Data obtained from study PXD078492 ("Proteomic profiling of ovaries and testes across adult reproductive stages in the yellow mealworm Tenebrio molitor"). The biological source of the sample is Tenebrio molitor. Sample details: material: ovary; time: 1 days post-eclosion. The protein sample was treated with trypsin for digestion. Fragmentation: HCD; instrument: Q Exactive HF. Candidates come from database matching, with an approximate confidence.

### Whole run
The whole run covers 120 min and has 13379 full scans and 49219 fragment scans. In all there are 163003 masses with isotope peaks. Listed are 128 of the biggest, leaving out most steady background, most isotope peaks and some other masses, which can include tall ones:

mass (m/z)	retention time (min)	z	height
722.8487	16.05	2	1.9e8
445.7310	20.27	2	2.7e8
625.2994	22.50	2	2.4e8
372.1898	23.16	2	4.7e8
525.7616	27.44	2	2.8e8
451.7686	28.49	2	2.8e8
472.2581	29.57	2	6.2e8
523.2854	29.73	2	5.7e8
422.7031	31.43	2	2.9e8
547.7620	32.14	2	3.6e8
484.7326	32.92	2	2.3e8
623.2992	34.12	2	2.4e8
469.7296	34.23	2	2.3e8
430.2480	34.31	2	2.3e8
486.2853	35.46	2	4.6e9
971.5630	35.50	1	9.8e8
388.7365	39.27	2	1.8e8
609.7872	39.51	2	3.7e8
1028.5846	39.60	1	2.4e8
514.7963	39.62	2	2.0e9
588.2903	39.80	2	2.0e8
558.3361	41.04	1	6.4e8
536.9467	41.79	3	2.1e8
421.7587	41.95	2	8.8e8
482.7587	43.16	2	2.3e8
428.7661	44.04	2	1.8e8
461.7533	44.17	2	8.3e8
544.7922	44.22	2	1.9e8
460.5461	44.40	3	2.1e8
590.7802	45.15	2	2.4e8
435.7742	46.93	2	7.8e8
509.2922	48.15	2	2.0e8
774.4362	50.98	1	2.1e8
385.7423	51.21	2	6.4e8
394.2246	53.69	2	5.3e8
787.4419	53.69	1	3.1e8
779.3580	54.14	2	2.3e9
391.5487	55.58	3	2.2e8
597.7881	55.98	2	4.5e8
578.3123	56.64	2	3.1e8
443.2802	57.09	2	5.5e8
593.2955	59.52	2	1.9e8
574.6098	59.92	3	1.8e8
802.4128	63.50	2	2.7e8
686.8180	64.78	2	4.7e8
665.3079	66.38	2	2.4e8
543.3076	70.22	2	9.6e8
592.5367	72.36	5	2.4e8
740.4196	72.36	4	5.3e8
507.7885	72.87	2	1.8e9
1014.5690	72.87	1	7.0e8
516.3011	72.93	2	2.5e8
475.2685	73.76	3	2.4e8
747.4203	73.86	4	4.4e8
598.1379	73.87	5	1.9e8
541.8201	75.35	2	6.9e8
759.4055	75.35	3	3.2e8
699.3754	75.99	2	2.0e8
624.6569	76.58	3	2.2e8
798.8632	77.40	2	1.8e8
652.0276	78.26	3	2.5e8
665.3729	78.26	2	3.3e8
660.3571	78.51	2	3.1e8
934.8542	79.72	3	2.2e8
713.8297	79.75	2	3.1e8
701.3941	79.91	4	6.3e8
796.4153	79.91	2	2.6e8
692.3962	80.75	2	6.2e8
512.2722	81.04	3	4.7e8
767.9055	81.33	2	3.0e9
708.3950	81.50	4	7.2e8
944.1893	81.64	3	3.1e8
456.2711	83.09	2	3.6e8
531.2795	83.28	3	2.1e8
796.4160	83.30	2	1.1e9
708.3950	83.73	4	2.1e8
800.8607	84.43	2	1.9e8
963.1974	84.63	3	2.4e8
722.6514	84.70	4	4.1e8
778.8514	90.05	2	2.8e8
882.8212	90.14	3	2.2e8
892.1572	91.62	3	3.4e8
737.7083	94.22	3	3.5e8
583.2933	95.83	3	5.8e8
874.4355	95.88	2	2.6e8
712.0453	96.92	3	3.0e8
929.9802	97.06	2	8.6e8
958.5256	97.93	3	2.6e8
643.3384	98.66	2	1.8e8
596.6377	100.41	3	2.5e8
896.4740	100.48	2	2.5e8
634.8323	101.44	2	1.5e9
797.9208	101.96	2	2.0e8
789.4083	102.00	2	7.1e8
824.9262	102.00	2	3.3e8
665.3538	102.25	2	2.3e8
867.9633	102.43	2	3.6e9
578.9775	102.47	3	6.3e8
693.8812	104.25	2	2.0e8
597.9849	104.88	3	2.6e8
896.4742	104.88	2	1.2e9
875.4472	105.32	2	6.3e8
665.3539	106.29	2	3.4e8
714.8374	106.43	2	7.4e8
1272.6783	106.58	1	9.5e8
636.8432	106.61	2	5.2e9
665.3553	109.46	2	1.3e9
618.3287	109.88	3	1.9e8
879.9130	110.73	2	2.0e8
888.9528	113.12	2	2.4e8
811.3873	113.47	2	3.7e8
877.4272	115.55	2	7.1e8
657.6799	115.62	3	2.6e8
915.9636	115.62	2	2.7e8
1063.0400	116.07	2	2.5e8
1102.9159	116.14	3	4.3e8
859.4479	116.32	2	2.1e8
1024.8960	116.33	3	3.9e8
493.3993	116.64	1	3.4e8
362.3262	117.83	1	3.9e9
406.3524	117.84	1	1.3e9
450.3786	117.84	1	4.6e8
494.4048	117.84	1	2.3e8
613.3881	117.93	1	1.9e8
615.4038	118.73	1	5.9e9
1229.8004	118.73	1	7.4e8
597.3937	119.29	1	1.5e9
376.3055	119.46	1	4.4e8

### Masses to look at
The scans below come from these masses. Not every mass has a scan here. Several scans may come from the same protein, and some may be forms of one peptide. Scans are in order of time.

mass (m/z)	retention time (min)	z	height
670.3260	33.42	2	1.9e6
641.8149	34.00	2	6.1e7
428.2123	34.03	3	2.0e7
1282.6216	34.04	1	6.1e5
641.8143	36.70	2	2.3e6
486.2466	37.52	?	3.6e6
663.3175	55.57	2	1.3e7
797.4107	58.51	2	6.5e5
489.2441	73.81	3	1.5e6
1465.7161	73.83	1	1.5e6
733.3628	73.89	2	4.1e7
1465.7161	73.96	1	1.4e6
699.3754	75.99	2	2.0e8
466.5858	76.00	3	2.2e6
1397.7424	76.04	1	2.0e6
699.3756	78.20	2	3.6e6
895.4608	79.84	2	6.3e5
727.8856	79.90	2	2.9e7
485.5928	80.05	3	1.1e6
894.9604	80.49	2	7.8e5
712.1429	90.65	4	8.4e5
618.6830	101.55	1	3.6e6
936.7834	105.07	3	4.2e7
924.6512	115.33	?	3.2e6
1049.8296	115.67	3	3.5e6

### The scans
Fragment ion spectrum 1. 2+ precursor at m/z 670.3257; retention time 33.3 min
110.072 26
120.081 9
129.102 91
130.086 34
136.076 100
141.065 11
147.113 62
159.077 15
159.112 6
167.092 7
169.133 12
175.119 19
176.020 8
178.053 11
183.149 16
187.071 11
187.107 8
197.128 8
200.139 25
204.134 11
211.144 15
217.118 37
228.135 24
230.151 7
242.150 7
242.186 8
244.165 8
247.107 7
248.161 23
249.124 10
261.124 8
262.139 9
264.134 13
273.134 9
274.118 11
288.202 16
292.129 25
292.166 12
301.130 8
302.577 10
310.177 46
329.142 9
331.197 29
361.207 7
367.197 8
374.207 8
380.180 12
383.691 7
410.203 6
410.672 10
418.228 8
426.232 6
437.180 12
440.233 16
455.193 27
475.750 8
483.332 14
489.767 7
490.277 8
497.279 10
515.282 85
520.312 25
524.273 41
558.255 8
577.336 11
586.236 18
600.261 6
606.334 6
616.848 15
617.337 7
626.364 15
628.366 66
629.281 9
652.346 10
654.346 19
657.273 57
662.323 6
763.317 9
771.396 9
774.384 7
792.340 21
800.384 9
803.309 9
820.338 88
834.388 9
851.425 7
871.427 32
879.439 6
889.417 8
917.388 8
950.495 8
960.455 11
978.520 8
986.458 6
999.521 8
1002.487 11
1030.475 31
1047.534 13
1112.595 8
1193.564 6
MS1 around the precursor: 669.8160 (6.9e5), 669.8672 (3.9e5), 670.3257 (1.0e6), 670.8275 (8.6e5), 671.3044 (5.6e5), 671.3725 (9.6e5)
Annotated peaks: none
Plausible peptides: no peptide assigned

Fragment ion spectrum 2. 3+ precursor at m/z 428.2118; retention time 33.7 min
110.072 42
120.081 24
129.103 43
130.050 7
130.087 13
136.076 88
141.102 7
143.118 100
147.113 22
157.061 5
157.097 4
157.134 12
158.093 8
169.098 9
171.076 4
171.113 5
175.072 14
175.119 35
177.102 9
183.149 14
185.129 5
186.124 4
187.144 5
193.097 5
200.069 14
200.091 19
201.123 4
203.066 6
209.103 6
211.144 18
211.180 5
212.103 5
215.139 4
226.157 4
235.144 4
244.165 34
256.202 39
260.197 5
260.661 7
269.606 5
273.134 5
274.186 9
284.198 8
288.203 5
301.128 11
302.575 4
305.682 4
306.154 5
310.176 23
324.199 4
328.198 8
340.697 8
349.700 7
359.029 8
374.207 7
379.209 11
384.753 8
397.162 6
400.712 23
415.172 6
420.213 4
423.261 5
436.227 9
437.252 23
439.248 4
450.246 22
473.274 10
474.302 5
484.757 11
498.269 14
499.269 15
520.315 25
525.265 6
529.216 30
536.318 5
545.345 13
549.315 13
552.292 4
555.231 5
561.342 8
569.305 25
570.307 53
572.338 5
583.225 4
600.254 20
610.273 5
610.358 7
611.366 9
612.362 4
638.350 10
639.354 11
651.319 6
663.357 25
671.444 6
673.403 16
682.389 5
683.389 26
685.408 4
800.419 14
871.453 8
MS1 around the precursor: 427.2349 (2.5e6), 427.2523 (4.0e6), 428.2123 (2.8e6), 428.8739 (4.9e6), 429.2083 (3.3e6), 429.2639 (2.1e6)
Annotated peaks: y1 +K 147.11; y2 +Y 310.18; y3 +L 423.26; y4 +P 520.32; y4(2+) 260.66; b2 +HY 301.13; b3 +N 415.17; b4 +N 529.22; b5 +A 600.25; y1-18 129.10; y1-17 130.09; b3-18 397.16; b5-17 583.23; a2 273.13; internal YPL 374.21; immonium H 110.07; immonium Y 136.08
Plausible peptides: {"HYNNAYPLYK": "almost certain"}
Further peaks fit a co-eluting peptide: DSNPAHNVAGFR (3+, m/z 428.87): y1 175.12; b2 203.07; y3 379.21; y4 450.25; y5 549.32; y6 663.36; y7 800.42; y8 871.45

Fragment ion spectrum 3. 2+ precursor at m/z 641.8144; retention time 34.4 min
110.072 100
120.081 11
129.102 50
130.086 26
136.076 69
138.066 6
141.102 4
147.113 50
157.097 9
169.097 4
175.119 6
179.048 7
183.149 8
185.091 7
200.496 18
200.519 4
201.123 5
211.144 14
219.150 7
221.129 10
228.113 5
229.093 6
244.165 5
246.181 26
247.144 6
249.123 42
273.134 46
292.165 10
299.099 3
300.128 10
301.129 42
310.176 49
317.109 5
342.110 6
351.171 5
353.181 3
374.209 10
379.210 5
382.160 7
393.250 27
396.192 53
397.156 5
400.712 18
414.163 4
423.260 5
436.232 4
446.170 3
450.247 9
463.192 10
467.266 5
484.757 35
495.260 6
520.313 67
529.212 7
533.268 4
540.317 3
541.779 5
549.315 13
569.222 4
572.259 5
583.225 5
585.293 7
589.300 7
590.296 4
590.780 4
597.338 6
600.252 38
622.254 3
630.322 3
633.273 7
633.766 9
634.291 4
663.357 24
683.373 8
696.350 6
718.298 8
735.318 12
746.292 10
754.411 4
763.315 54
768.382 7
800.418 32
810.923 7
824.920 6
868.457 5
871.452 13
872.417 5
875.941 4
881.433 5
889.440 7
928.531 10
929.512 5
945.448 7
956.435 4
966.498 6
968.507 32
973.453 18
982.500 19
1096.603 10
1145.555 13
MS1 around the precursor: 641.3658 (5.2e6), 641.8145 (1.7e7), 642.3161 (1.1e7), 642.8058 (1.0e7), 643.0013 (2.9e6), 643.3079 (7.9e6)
Same neutral mass as scan 2, at another charge. The peaks in common include that scan's b2, b4, b5, y1, y2, y3 and y4.
Annotated peaks: y1 +K 147.11; y2 +Y 310.18; y3 +L 423.26; y4 +P 520.31; y5 +Y 683.37; y6 +A 754.41; y7 +N 868.46; y8 +N 982.50; y9 +Y 1145.56; b2 +HY 301.13; b4 +NN 529.21; b5 +A 600.25; b6 +Y 763.32; b6(2+) 382.16; b8 +PL 973.45; y1-18 129.10; y1-17 130.09; y2-18 292.17; b5-17 583.23; b6-17 746.29; b8-17 956.44; a2 273.13; a5 572.26; a6 735.32; internal PL-28 183.15; internal PL 211.14; internal NN 229.09; internal NNA 300.13; internal YPL 374.21; internal YNNA 463.19; immonium H 110.07; immonium Y 136.08
Plausible peptides: {"HYNNAYPLYK": "almost certain"}

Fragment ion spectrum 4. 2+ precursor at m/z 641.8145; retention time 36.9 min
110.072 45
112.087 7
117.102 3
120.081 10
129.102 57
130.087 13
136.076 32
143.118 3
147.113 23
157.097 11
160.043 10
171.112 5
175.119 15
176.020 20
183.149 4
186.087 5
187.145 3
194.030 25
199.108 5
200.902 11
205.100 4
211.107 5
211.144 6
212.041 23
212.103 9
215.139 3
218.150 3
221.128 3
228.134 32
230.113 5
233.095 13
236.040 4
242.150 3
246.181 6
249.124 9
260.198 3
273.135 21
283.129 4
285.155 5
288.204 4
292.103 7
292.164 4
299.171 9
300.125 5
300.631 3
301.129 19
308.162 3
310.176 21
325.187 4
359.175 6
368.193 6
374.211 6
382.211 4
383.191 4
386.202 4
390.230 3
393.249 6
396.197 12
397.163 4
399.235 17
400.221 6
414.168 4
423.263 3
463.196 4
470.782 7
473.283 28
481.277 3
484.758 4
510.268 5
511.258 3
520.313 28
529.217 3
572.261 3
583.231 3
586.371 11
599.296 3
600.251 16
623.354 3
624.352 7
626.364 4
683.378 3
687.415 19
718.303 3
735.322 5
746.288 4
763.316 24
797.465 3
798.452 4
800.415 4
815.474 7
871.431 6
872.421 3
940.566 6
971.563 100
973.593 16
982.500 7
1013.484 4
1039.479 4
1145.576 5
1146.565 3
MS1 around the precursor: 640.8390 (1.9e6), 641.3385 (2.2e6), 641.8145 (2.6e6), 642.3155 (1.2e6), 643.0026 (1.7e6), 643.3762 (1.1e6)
The same precursor as scan 3, but 3 min later. Shared peaks include that scan's b5, b6, y1, y2, y3, y4, y5 and y8.
Annotated peaks: y1 +K 147.11; y2 +Y 310.18; y3 +L 423.26; y4 +P 520.31; y5 +Y 683.38; y8 +NNA 982.50; b2 +HY 301.13; b4 +NN 529.22; b5 +A 600.25; b5(2+) 300.63; b6 +Y 763.32; y1-18 129.10; y1-17 130.09; y2-18 292.16; b3-18 397.16; b5-17 583.23; b6-17 746.29; a2 273.14; a5 572.26; a6 735.32; internal YPL 374.21; internal YNNA 463.20; immonium H 110.07; immonium Y 136.08
Plausible peptides: {"HYNNAYPLYK": "almost certain"}

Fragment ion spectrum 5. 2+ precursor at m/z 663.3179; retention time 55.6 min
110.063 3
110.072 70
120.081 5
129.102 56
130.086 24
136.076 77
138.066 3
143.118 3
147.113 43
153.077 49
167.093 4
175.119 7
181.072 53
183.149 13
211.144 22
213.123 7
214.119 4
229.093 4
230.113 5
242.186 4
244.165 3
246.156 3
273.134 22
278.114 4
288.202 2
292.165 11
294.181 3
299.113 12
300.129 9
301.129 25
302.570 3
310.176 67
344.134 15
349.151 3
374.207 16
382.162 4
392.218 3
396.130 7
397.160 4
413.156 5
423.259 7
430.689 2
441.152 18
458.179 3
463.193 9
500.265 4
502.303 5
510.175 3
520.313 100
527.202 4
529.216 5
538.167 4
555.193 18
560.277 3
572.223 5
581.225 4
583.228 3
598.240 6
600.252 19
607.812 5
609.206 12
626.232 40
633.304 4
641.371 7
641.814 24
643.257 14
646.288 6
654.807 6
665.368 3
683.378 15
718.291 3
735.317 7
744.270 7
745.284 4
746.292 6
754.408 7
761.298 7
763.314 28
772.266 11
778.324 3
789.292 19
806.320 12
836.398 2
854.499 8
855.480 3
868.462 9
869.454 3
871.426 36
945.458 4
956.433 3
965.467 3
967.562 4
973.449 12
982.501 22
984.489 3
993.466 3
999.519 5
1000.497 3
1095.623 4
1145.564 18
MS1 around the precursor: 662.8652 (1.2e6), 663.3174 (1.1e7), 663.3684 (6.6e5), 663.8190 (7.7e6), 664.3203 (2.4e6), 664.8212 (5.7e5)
Relative to scan 4, this peptide measures about 43.01 Da heavier. Recurring here: scan 4's y1, y2, y3, y4, y5 and y8. Shifted by that mass: scan 4's b2 to 344.13, b4 to 572.22, b5 to 643.26, b6 to 806.32.
Annotated peaks: y1 +K 147.11; y2 +Y 310.18; y3 +L 423.26; y4 +P 520.31; y5 +Y 683.38; y6 +A 754.41; y7 +N 868.46; y8 +N 982.50; y9 +Y 1145.56; b1 +(carb)-H 181.07; b2 +Y 344.13; b3 +N 458.18; b4 +N 572.22; b5 +A 643.26; b6 +Y 806.32; y1-18 129.10; y1-17 130.09; y2-18 292.17; y4-18 502.30; y8-17 965.47; b3-17 441.15; b4-17 555.19; b5-17 626.23; b6-17 789.29; a1 153.08; a6 778.32; precursor-17(2+) 654.81; internal PL-28 183.15; internal PL 211.14; internal NN 229.09; internal YN 278.11; internal NNA 300.13; internal NAY 349.15; internal YPL 374.21; internal YNNA 463.19; immonium H 110.07; immonium Y 136.08
Plausible peptides: {"(carb)-HYNNAYPLYK": "highly likely"}

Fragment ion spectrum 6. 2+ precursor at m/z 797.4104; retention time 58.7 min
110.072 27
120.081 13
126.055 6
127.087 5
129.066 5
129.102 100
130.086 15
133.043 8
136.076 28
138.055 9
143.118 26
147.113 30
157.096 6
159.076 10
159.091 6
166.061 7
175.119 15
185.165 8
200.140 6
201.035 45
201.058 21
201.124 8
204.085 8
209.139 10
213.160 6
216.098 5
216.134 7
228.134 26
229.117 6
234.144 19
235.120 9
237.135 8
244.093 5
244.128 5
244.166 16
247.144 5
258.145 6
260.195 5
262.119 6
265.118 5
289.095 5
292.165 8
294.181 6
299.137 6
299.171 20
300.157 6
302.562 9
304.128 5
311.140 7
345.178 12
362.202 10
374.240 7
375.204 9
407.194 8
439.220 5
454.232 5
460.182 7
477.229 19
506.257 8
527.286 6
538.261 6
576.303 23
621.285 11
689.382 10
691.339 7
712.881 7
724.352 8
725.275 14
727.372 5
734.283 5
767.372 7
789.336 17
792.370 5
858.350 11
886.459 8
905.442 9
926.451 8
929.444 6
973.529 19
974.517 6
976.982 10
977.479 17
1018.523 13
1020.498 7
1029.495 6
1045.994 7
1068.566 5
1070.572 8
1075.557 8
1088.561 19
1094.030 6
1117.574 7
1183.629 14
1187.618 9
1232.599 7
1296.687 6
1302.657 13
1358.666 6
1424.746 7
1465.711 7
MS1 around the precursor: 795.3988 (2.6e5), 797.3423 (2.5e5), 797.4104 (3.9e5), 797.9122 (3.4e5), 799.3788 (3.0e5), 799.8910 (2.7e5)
Annotated peaks: y1 +K 147.11; y2 +S 234.14; y3 +Q 362.20; y4 +D 477.23; y5 +V 576.30; y6 +I 689.38; y9 +GNL 973.53; y10 +D 1088.56; y11 +V 1187.62; y12 +D 1302.66; y13 +Y 1465.71; b2 +KY 292.17; b3 +D 407.19; b4 +V 506.26; b5 +D 621.29; b8 +GNL 905.44; b9 +I 1018.52; b10 +V 1117.57; b11 +D 1232.60; b13(2+) +QS 724.35; y1-18 129.10; y1-17 130.09; y2-18 216.13; y3-17 345.18; immonium Y 136.08
Plausible peptides: {"KYDVDGNLIVDQSK": "almost certain"}

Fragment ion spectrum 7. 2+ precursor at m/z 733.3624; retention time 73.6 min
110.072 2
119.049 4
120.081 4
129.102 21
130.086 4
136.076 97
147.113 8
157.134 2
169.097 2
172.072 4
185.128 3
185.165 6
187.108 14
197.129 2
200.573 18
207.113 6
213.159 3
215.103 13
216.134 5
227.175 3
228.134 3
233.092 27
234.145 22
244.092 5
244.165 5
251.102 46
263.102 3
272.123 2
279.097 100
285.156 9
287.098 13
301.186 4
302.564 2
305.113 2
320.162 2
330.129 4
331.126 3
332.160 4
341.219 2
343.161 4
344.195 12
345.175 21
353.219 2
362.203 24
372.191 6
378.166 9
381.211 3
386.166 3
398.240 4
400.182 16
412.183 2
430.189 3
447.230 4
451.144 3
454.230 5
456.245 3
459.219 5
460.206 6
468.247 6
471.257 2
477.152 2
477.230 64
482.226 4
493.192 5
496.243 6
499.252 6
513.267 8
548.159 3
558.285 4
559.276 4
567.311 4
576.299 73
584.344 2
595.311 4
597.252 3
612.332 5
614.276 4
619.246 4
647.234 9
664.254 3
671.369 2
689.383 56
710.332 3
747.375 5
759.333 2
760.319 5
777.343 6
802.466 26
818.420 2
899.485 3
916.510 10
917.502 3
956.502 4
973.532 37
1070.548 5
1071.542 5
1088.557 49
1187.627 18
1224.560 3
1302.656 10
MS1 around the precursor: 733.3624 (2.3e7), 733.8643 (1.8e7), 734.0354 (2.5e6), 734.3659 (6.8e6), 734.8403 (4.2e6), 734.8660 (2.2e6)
Compared with scan 6, this peptide measures about 128.10 Da lighter. Recurring here: scan 6's y3, y4, y5, y6, y9, y10, y11 and y12. Moved by the same mass: that scan's b3 to 279.10 (b2 here), b4 to 378.17 (b3 here), b5 to 493.19 (b4 here), b8 to 777.34 (b7 here).
Annotated peaks: y1 +K 147.11; y2 +S 234.15; y3 +Q 362.20; y4 +D 477.23; y5 +V 576.30; y6 +I 689.38; y7 +L 802.47; y8 +N 916.51; y9 +G 973.53; y10 +D 1088.56; y11 +V 1187.63; y12 +D 1302.66; b2 +YD 279.10; b3 +V 378.17; b4 +D 493.19; b6 +GN 664.25; b7 +L 777.34; y1-18 129.10; y1-17 130.09; y2-18 216.13; y3-18 344.20; y3-17 345.18; y4-18 459.22; y4-17 460.21; y5-18 558.29; y5-17 559.28; y6-18 671.37; y8-17 899.49; y9-17 956.50; y10-18 1070.55; y10-17 1071.54; b6-17 647.23; b7-18 759.33; b7-17 760.32; a2 251.10; internal GN 172.07; internal IV-28 185.17; internal DV-28 187.11; internal IV 213.16; internal DV 215.10; internal LI 227.18; internal NL 228.13; internal DQ 244.09; internal VDG 272.12; internal GNL 285.16; internal DGN 287.10; internal DVD 330.13; internal DQS 331.13; internal NLI 341.22; internal VDQ 343.16; internal VDGN 386.17; internal GNLI 398.24; internal DGNL 400.18; internal IVDQ 456.25; immonium Y 136.08
Plausible peptides: {"YDVDGNLIVDQSK": "almost certain"}

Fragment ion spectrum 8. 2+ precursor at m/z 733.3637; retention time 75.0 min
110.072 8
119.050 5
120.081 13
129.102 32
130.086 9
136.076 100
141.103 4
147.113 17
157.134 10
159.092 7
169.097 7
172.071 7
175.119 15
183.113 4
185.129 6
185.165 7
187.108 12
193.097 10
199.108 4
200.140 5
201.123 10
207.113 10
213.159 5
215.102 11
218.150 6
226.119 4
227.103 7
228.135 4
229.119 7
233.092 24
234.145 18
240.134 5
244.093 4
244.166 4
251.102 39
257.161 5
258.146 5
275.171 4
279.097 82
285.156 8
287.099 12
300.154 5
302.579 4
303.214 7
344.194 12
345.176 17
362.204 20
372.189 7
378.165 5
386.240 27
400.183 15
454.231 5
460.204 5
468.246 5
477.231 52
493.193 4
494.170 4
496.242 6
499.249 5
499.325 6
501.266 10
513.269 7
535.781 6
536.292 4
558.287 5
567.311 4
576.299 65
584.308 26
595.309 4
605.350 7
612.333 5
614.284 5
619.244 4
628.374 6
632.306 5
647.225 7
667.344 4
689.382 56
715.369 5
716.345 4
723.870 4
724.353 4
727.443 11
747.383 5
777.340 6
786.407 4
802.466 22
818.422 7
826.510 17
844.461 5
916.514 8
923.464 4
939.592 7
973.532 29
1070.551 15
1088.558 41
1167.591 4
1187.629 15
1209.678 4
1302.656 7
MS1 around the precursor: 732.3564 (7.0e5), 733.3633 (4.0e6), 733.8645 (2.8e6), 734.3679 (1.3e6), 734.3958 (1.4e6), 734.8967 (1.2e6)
Same precursor as scan 7. Recurring here: scan 7's y5, y6, y7, y8, y9, y10, y11 and y12.
Annotated peaks: y1 +K 147.11; y2 +S 234.15; y3 +Q 362.20; y4 +D 477.23; y5 +V 576.30; y6 +I 689.38; y7 +L 802.47; y8 +N 916.51; y9 +G 973.53; y10 +D 1088.56; y11 +V 1187.63; y12 +D 1302.66; b2 +YD 279.10; b3 +V 378.17; b4 +D 493.19; b7 +GNL 777.34; y1-18 129.10; y1-17 130.09; y3-18 344.19; y3-17 345.18; y4-17 460.20; y5-18 558.29; y10-18 1070.55; y10-18(2+) 535.78; b6-17 647.23; a2 251.10; precursor-18(2+) 724.35; internal GN 172.07; internal IV-28 185.17; internal DV-28 187.11; internal NL-28 200.14; internal IV 213.16; internal DV 215.10; internal NL 228.14; internal DQ 244.09; internal GNL 285.16; internal DGN 287.10; internal DGNL 400.18; immonium Y 136.08
Plausible peptides: {"YDVDGNLIVDQSK": "almost certain"}

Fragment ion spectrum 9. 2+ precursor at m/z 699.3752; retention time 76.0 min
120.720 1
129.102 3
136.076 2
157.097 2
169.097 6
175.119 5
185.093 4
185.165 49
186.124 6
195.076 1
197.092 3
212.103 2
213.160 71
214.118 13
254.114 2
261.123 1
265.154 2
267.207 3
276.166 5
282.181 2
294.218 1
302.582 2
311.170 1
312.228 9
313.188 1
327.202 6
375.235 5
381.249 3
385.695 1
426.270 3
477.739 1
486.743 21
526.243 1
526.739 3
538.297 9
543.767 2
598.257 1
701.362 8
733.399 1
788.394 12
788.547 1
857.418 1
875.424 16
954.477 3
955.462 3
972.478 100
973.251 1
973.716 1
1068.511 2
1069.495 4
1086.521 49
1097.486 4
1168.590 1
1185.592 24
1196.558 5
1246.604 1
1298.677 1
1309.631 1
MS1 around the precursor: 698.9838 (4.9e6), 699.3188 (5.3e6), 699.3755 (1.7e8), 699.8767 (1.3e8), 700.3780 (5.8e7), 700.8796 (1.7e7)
Annotated peaks: y1 +R 175.12; y2 +T 276.17; y3 +V 375.24; y4 +Y 538.30; y5 +Y 701.36; y6 +S 788.39; y7 +S 875.42; y8 +P 972.48; y8(2+) 486.74; y9 +N 1086.52; y9(2+) 543.77; y10 +V 1185.59; y11 +L 1298.68; b2 +VL 213.16; b3 +V 312.23; b4 +N 426.27; y6-18(2+) 385.70; y7-18 857.42; y8-18 954.48; y8-18(2+) 477.74; y9-18 1068.51; y9-17 1069.50; b3-18 294.22; a2 185.17; internal PS-28 157.10; internal PS 185.09; internal VN-28 186.12; internal NP 212.10; internal VN 214.12; internal VNP 311.17; internal LVN 327.20; immonium Y 136.08
Plausible peptides: {"VLVNPSSYYVTR": "almost certain"}

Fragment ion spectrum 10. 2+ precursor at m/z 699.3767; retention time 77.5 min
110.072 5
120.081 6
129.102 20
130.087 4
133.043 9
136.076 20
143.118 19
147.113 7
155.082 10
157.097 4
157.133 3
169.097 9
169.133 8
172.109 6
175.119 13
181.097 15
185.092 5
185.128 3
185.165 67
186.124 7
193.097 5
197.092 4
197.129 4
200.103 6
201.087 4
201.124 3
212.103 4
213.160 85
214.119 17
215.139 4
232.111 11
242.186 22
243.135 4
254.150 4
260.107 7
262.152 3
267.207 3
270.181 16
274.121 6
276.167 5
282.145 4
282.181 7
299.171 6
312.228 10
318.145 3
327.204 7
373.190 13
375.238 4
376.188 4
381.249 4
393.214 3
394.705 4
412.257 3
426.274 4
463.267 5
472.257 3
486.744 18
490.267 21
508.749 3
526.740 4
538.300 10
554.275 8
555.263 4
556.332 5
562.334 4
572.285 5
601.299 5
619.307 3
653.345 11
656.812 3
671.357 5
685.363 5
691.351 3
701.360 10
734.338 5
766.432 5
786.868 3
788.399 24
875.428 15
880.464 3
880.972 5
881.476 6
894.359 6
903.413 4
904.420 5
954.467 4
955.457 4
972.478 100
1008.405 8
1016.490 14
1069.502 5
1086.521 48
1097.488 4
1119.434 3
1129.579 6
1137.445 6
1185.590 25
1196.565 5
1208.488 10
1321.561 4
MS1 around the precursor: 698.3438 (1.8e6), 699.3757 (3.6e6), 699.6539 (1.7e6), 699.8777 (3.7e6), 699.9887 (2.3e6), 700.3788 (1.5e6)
The same precursor as scan 9. Shared peaks include that scan's y4, y5, y6, y7, y8, y8(2+), y9 and y10.
Annotated peaks: y1 +R 175.12; y2 +T 276.17; y3 +V 375.24; y4 +Y 538.30; y5 +Y 701.36; y6 +S 788.40; y6(2+) 394.71; y7 +S 875.43; y8 +P 972.48; y8(2+) 486.74; y9 +N 1086.52; y10 +V 1185.59; b2 +VL 213.16; b3 +V 312.23; b4 +N 426.27; y8-18 954.47; y8-17 955.46; y9-17 1069.50; a2 185.17; internal PS-28 157.10; internal PS 185.09; internal VN-28 186.12; internal VT 201.12; internal NP 212.10; internal VN 214.12; internal LVN 327.20; immonium Y 136.08
Plausible peptides: {"VLVNPSSYYVTR": "almost certain"}

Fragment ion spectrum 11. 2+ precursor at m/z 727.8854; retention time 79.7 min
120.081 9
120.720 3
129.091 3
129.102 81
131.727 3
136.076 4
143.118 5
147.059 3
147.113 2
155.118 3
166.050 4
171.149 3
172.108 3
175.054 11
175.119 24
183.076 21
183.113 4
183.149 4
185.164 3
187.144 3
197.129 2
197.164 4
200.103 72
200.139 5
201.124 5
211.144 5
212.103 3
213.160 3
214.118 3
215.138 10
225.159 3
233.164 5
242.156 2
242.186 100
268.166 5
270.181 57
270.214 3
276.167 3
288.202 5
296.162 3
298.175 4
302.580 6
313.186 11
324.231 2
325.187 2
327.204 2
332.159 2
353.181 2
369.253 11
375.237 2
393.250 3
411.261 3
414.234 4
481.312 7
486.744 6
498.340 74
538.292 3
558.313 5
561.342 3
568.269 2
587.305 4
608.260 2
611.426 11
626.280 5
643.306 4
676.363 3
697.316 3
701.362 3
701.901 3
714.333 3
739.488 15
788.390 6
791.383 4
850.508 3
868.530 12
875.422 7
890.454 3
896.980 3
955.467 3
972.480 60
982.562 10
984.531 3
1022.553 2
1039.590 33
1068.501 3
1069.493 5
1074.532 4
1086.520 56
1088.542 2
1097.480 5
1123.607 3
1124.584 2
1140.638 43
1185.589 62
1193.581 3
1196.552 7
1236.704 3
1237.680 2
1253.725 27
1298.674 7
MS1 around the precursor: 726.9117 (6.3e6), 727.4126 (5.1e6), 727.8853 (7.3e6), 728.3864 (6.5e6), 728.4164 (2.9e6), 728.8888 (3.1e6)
Relative to scan 10, the neutral mass is about 57.02 Da heavier. Recurring here: scan 10's y4, y5, y6, y7, y8, y8(2+), y9 and y10. Shifted by that mass: that scan's b2 to 270.18, b3 to 369.25.
Annotated peaks: y1 +R 175.12; y2 +T 276.17; y3 +V 375.24; y4 +Y 538.29; y5 +Y 701.36; y6 +S 788.39; y7 +S 875.42; y8 +P 972.48; y8(2+) 486.74; y9 +N 1086.52; y10 +V 1185.59; y11 +L 1298.67; b2 +(cam)-VL 270.18; b3 +V 369.25; y9-18 1068.50; y9-17 1069.49; a1 129.10; a2 242.19; internal VT-18 183.11; internal LV-28 185.16; internal VT 201.12; internal NP 212.10; internal LV 213.16; internal VN 214.12; internal LVN 327.20; internal PSSYYV 697.32; immonium Y 136.08
Plausible peptides: {"(cam)-VLVNPSSYYVTR": "more likely than not"}

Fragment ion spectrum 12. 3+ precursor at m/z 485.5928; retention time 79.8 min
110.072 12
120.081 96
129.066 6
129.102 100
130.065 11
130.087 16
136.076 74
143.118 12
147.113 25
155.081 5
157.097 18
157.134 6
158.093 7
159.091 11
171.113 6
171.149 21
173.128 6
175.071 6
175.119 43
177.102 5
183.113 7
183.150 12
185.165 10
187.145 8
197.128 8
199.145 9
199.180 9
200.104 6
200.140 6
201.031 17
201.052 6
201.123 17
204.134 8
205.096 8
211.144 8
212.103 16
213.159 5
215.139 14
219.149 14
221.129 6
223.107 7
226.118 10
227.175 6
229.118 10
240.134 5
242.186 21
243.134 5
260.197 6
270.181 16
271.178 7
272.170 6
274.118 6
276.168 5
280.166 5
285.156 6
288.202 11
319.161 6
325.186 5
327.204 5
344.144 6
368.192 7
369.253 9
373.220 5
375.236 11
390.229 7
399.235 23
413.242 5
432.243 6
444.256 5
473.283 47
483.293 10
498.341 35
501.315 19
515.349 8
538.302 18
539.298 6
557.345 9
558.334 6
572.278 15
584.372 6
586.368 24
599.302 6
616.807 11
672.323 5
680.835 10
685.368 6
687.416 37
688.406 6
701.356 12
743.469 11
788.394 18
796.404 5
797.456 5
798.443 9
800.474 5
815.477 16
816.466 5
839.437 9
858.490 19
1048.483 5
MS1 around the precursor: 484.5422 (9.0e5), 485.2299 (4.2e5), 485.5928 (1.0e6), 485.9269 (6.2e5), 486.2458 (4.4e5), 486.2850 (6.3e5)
Compared with scan 10, the neutral mass is about 57.02 Da heavier. Shared peaks include that scan's y1, y2, y3, y4, y5 and y6. Moved by the same mass: scan 10's b2 to 270.18, b3 to 369.25, b4 to 483.29.
Annotated peaks: y1 +R 175.12; y2 +T 276.17; y3 +V 375.24; y4 +Y 538.30; y5 +Y 701.36; y6 +S 788.39; b1 +(cam)-V 157.10; b2 +L 270.18; b3 +V 369.25; b4 +N 483.29; y1-17 158.09; a1 129.10; a2 242.19; internal LVN 327.20; immonium Y 136.08
Plausible peptides: {"(cam)-VLVNPSSYYVTR": "highly likely"}

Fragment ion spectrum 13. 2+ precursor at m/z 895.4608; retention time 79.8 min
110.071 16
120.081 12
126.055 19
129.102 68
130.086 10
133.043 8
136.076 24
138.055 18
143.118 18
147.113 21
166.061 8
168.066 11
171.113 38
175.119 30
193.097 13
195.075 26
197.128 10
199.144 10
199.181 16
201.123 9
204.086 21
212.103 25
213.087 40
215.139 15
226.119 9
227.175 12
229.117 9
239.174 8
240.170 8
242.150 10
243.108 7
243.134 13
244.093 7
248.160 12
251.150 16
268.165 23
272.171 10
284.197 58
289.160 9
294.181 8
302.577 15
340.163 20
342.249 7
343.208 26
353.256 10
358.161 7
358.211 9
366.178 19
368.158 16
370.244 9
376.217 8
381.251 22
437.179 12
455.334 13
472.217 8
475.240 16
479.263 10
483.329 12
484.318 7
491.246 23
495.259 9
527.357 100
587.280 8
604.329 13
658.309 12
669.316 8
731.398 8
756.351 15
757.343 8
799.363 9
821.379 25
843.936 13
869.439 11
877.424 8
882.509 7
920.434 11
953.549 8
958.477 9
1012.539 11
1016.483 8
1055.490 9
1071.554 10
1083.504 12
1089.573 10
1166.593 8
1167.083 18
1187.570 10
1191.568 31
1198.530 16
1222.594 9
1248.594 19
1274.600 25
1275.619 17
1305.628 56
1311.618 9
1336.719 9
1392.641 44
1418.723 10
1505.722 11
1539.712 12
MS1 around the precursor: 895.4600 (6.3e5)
Annotated peaks: y1 +R 175.12; y2 +P 272.17; y3 +A 343.21; y5 +ED 587.28; y6 +A 658.31; y7 +Y 821.38; y8 +V 920.43; y11 +PSS 1191.57; y12 +G 1248.59; y13 +G 1305.63; y14 +S 1392.64; y15 +I 1505.72; b2 +AV 171.11; b3 +I 284.20; b5 +IS 484.32; a2 143.12; internal GGP 212.10; immonium Y 136.08
Plausible peptides: {"AVIISGGPSSVYAEDAPR via the M+1 peak": "almost certain"}

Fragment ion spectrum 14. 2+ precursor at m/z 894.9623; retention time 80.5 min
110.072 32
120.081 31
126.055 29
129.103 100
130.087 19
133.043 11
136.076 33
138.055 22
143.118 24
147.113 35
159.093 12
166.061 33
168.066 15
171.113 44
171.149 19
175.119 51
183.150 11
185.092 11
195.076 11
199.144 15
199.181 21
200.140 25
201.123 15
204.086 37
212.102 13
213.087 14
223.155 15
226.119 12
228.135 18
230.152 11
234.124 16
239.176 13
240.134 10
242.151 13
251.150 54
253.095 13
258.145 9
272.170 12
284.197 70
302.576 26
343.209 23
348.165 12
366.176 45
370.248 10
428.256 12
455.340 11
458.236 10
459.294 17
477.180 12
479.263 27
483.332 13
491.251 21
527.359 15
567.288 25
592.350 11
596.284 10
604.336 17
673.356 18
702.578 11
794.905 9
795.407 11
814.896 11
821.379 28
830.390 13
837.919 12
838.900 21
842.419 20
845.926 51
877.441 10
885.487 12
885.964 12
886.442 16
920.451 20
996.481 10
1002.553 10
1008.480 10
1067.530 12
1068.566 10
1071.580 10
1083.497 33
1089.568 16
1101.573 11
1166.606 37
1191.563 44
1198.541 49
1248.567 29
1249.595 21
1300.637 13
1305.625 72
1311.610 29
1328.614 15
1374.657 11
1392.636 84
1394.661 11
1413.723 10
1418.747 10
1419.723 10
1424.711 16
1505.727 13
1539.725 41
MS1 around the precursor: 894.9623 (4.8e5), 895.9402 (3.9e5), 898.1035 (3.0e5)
Annotated peaks: y1 +R 175.12; y2 +P 272.17; y3 +A 343.21; y4 +D 458.24; y7 +YAE 821.38; y8 +V 920.45; y11 +PSS 1191.56; y11(2+) 596.28; y14 +SGG 1392.64; y15 +I 1505.73; b2 +AV 171.11; b3 +I 284.20; a2 143.12; precursor-18(2+) 885.96; precursor-17(2+) 886.44; internal GGP 212.10; internal ISG-18 240.13; internal ISG 258.15; immonium Y 136.08
Plausible peptides: {"AVIISGGPSSVYAEDAPR": "almost certain"}

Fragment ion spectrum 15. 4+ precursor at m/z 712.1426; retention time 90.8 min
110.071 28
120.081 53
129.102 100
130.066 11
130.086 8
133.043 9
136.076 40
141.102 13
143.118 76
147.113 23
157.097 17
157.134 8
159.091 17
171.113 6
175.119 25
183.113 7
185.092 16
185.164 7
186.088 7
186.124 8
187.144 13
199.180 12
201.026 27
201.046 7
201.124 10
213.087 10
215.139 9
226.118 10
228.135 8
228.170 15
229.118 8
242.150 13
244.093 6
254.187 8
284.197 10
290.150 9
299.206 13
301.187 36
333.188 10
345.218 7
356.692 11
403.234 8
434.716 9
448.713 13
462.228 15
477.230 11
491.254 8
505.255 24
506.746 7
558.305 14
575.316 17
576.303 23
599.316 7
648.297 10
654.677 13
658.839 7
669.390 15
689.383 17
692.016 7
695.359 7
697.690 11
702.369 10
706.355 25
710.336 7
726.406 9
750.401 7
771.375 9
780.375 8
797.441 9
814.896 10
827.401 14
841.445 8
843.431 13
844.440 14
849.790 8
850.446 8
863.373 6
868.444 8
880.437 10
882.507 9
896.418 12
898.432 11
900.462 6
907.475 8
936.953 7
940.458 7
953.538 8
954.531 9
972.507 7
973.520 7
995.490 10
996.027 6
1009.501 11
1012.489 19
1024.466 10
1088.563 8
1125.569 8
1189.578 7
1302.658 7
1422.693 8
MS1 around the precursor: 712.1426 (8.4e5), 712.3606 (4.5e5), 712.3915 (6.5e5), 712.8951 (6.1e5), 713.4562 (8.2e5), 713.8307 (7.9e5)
Annotated peaks: y1 +K 147.11; y4 +DQS 477.23; y5 +V 576.30; y6 +I 689.38; y9 +GNL 973.52; y10 +D 1088.56; y12 +DV 1302.66; y24(3+) 849.79; b1 +(cam)-I 171.11; b2 +K 299.21; b9 953.54; y1-18 129.10; y1-17 130.09; b2-18(2+) 141.10; a1 143.12; internal PGA 226.12; internal PGAFGK 558.31; immonium F 120.08; immonium Y 136.08
Plausible peptides: {"(cam)-IKPGAFGKPSVLKYDVDGNLIVDQSK": "less likely"}

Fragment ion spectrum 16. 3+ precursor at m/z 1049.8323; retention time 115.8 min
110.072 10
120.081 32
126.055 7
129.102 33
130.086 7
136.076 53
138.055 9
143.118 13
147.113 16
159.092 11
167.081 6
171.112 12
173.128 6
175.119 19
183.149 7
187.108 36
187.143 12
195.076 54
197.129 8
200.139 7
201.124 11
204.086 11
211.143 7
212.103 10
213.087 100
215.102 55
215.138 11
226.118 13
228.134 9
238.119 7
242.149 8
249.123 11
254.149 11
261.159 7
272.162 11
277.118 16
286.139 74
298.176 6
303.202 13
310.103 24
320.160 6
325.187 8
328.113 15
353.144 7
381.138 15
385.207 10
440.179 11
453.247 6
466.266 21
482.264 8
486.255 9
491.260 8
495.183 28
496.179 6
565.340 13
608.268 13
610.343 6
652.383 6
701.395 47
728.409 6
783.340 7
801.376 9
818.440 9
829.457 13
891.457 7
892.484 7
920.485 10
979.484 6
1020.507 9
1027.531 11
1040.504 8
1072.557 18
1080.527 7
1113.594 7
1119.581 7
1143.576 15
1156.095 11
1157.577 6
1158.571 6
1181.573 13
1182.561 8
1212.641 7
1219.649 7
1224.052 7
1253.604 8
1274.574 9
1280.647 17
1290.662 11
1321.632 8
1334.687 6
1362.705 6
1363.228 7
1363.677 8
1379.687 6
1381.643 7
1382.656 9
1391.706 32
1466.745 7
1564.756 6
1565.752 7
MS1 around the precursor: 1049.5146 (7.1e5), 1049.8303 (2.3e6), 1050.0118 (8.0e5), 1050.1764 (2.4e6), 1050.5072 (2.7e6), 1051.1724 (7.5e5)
Annotated peaks: y1 +K 147.11; y3 +GV 303.20; y4 +Y 466.27; y5 +V 565.34; y7 +YY 891.46; y8 +E 1020.51; y9 +V 1119.58; y11 +SD 1321.63; y13 +DK 1564.76; y20(2+) 1224.05; y21(2+) +T 1274.57; y23(2+) +TL 1381.64; b2 +DV 215.10; b3 +A 286.14; b4 +V 385.21; b5 +T 486.26; y1-18 129.10; y1-17 130.09; a2 187.11; internal AVT-18 254.15; internal AVT 272.16; internal VYG 320.16; immonium F 120.08; immonium Y 136.08; y13 13C 1565.75
Plausible peptides: {"DVAVTLTYDNFDLDDKSDVEYYVYGVK via the M+1 peak": "almost certain"}

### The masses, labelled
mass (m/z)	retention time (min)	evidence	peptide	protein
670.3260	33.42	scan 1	unassigned	-
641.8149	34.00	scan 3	HYNNAYPLYK	GMP synthase (glutamine-hydrolyzing) (A0A8J6HC16)
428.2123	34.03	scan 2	HYNNAYPLYK	GMP synthase (glutamine-hydrolyzing) (A0A8J6HC16)
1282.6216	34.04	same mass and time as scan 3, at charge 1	HYNNAYPLYK	GMP synthase (glutamine-hydrolyzing) (A0A8J6HC16)
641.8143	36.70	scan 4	HYNNAYPLYK	GMP synthase (glutamine-hydrolyzing) (A0A8J6HC16)
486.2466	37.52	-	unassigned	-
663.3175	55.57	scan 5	(carb)-HYNNAYPLYK	GMP synthase (glutamine-hydrolyzing) (A0A8J6HC16)
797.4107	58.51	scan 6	KYDVDGNLIVDQSK	GMP synthase (glutamine-hydrolyzing) (A0A8J6HC16)
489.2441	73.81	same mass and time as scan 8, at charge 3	YDVDGNLIVDQSK	GMP synthase (glutamine-hydrolyzing) (A0A8J6HC16)
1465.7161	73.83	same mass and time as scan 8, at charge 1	YDVDGNLIVDQSK	GMP synthase (glutamine-hydrolyzing) (A0A8J6HC16)
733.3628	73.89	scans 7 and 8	YDVDGNLIVDQSK	GMP synthase (glutamine-hydrolyzing) (A0A8J6HC16)
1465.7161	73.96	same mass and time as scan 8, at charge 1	YDVDGNLIVDQSK	GMP synthase (glutamine-hydrolyzing) (A0A8J6HC16)
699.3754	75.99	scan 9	VLVNPSSYYVTR	GMP synthase (glutamine-hydrolyzing) (A0A8J6HC16)
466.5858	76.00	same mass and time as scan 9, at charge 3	VLVNPSSYYVTR	GMP synthase (glutamine-hydrolyzing) (A0A8J6HC16)
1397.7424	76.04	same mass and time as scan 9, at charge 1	VLVNPSSYYVTR	GMP synthase (glutamine-hydrolyzing) (A0A8J6HC16)
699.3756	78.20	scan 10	VLVNPSSYYVTR	GMP synthase (glutamine-hydrolyzing) (A0A8J6HC16)
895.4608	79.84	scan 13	AVIISGGPSSVYAEDAPR via the M+1 peak	GMP synthase (glutamine-hydrolyzing) (A0A8J6HC16)
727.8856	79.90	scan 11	(cam)-VLVNPSSYYVTR (uncertain)	GMP synthase (glutamine-hydrolyzing) (A0A8J6HC16), if the peptide is right
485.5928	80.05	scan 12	(cam)-VLVNPSSYYVTR	GMP synthase (glutamine-hydrolyzing) (A0A8J6HC16)
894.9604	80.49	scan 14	AVIISGGPSSVYAEDAPR	GMP synthase (glutamine-hydrolyzing) (A0A8J6HC16)
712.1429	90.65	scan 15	(cam)-IKPGAFGKPSVLKYDVDGNLIVDQSK (only a guess)	GMP synthase (glutamine-hydrolyzing) (A0A8J6HC16), if the peptide is right
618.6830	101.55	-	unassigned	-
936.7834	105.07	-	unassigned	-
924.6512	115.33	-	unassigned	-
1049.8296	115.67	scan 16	DVAVTLTYDNFDLDDKSDVEYYVYGVK via the M+1 peak	GMP synthase (glutamine-hydrolyzing) (A0A8J6HC16)

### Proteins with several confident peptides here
- Scans 2, 3, 4, 5, 6, 7, 8, 9, 10, 12, 13, 14 and 16: 6 peptides of GMP synthase (glutamine-hydrolyzing) (GEV33_011216, A0A8J6HC16). These scans cover residues 744-757, 803-812, 815-853 and 974-991 of its 1786 residues. Scans 11 and 15 may belong here too.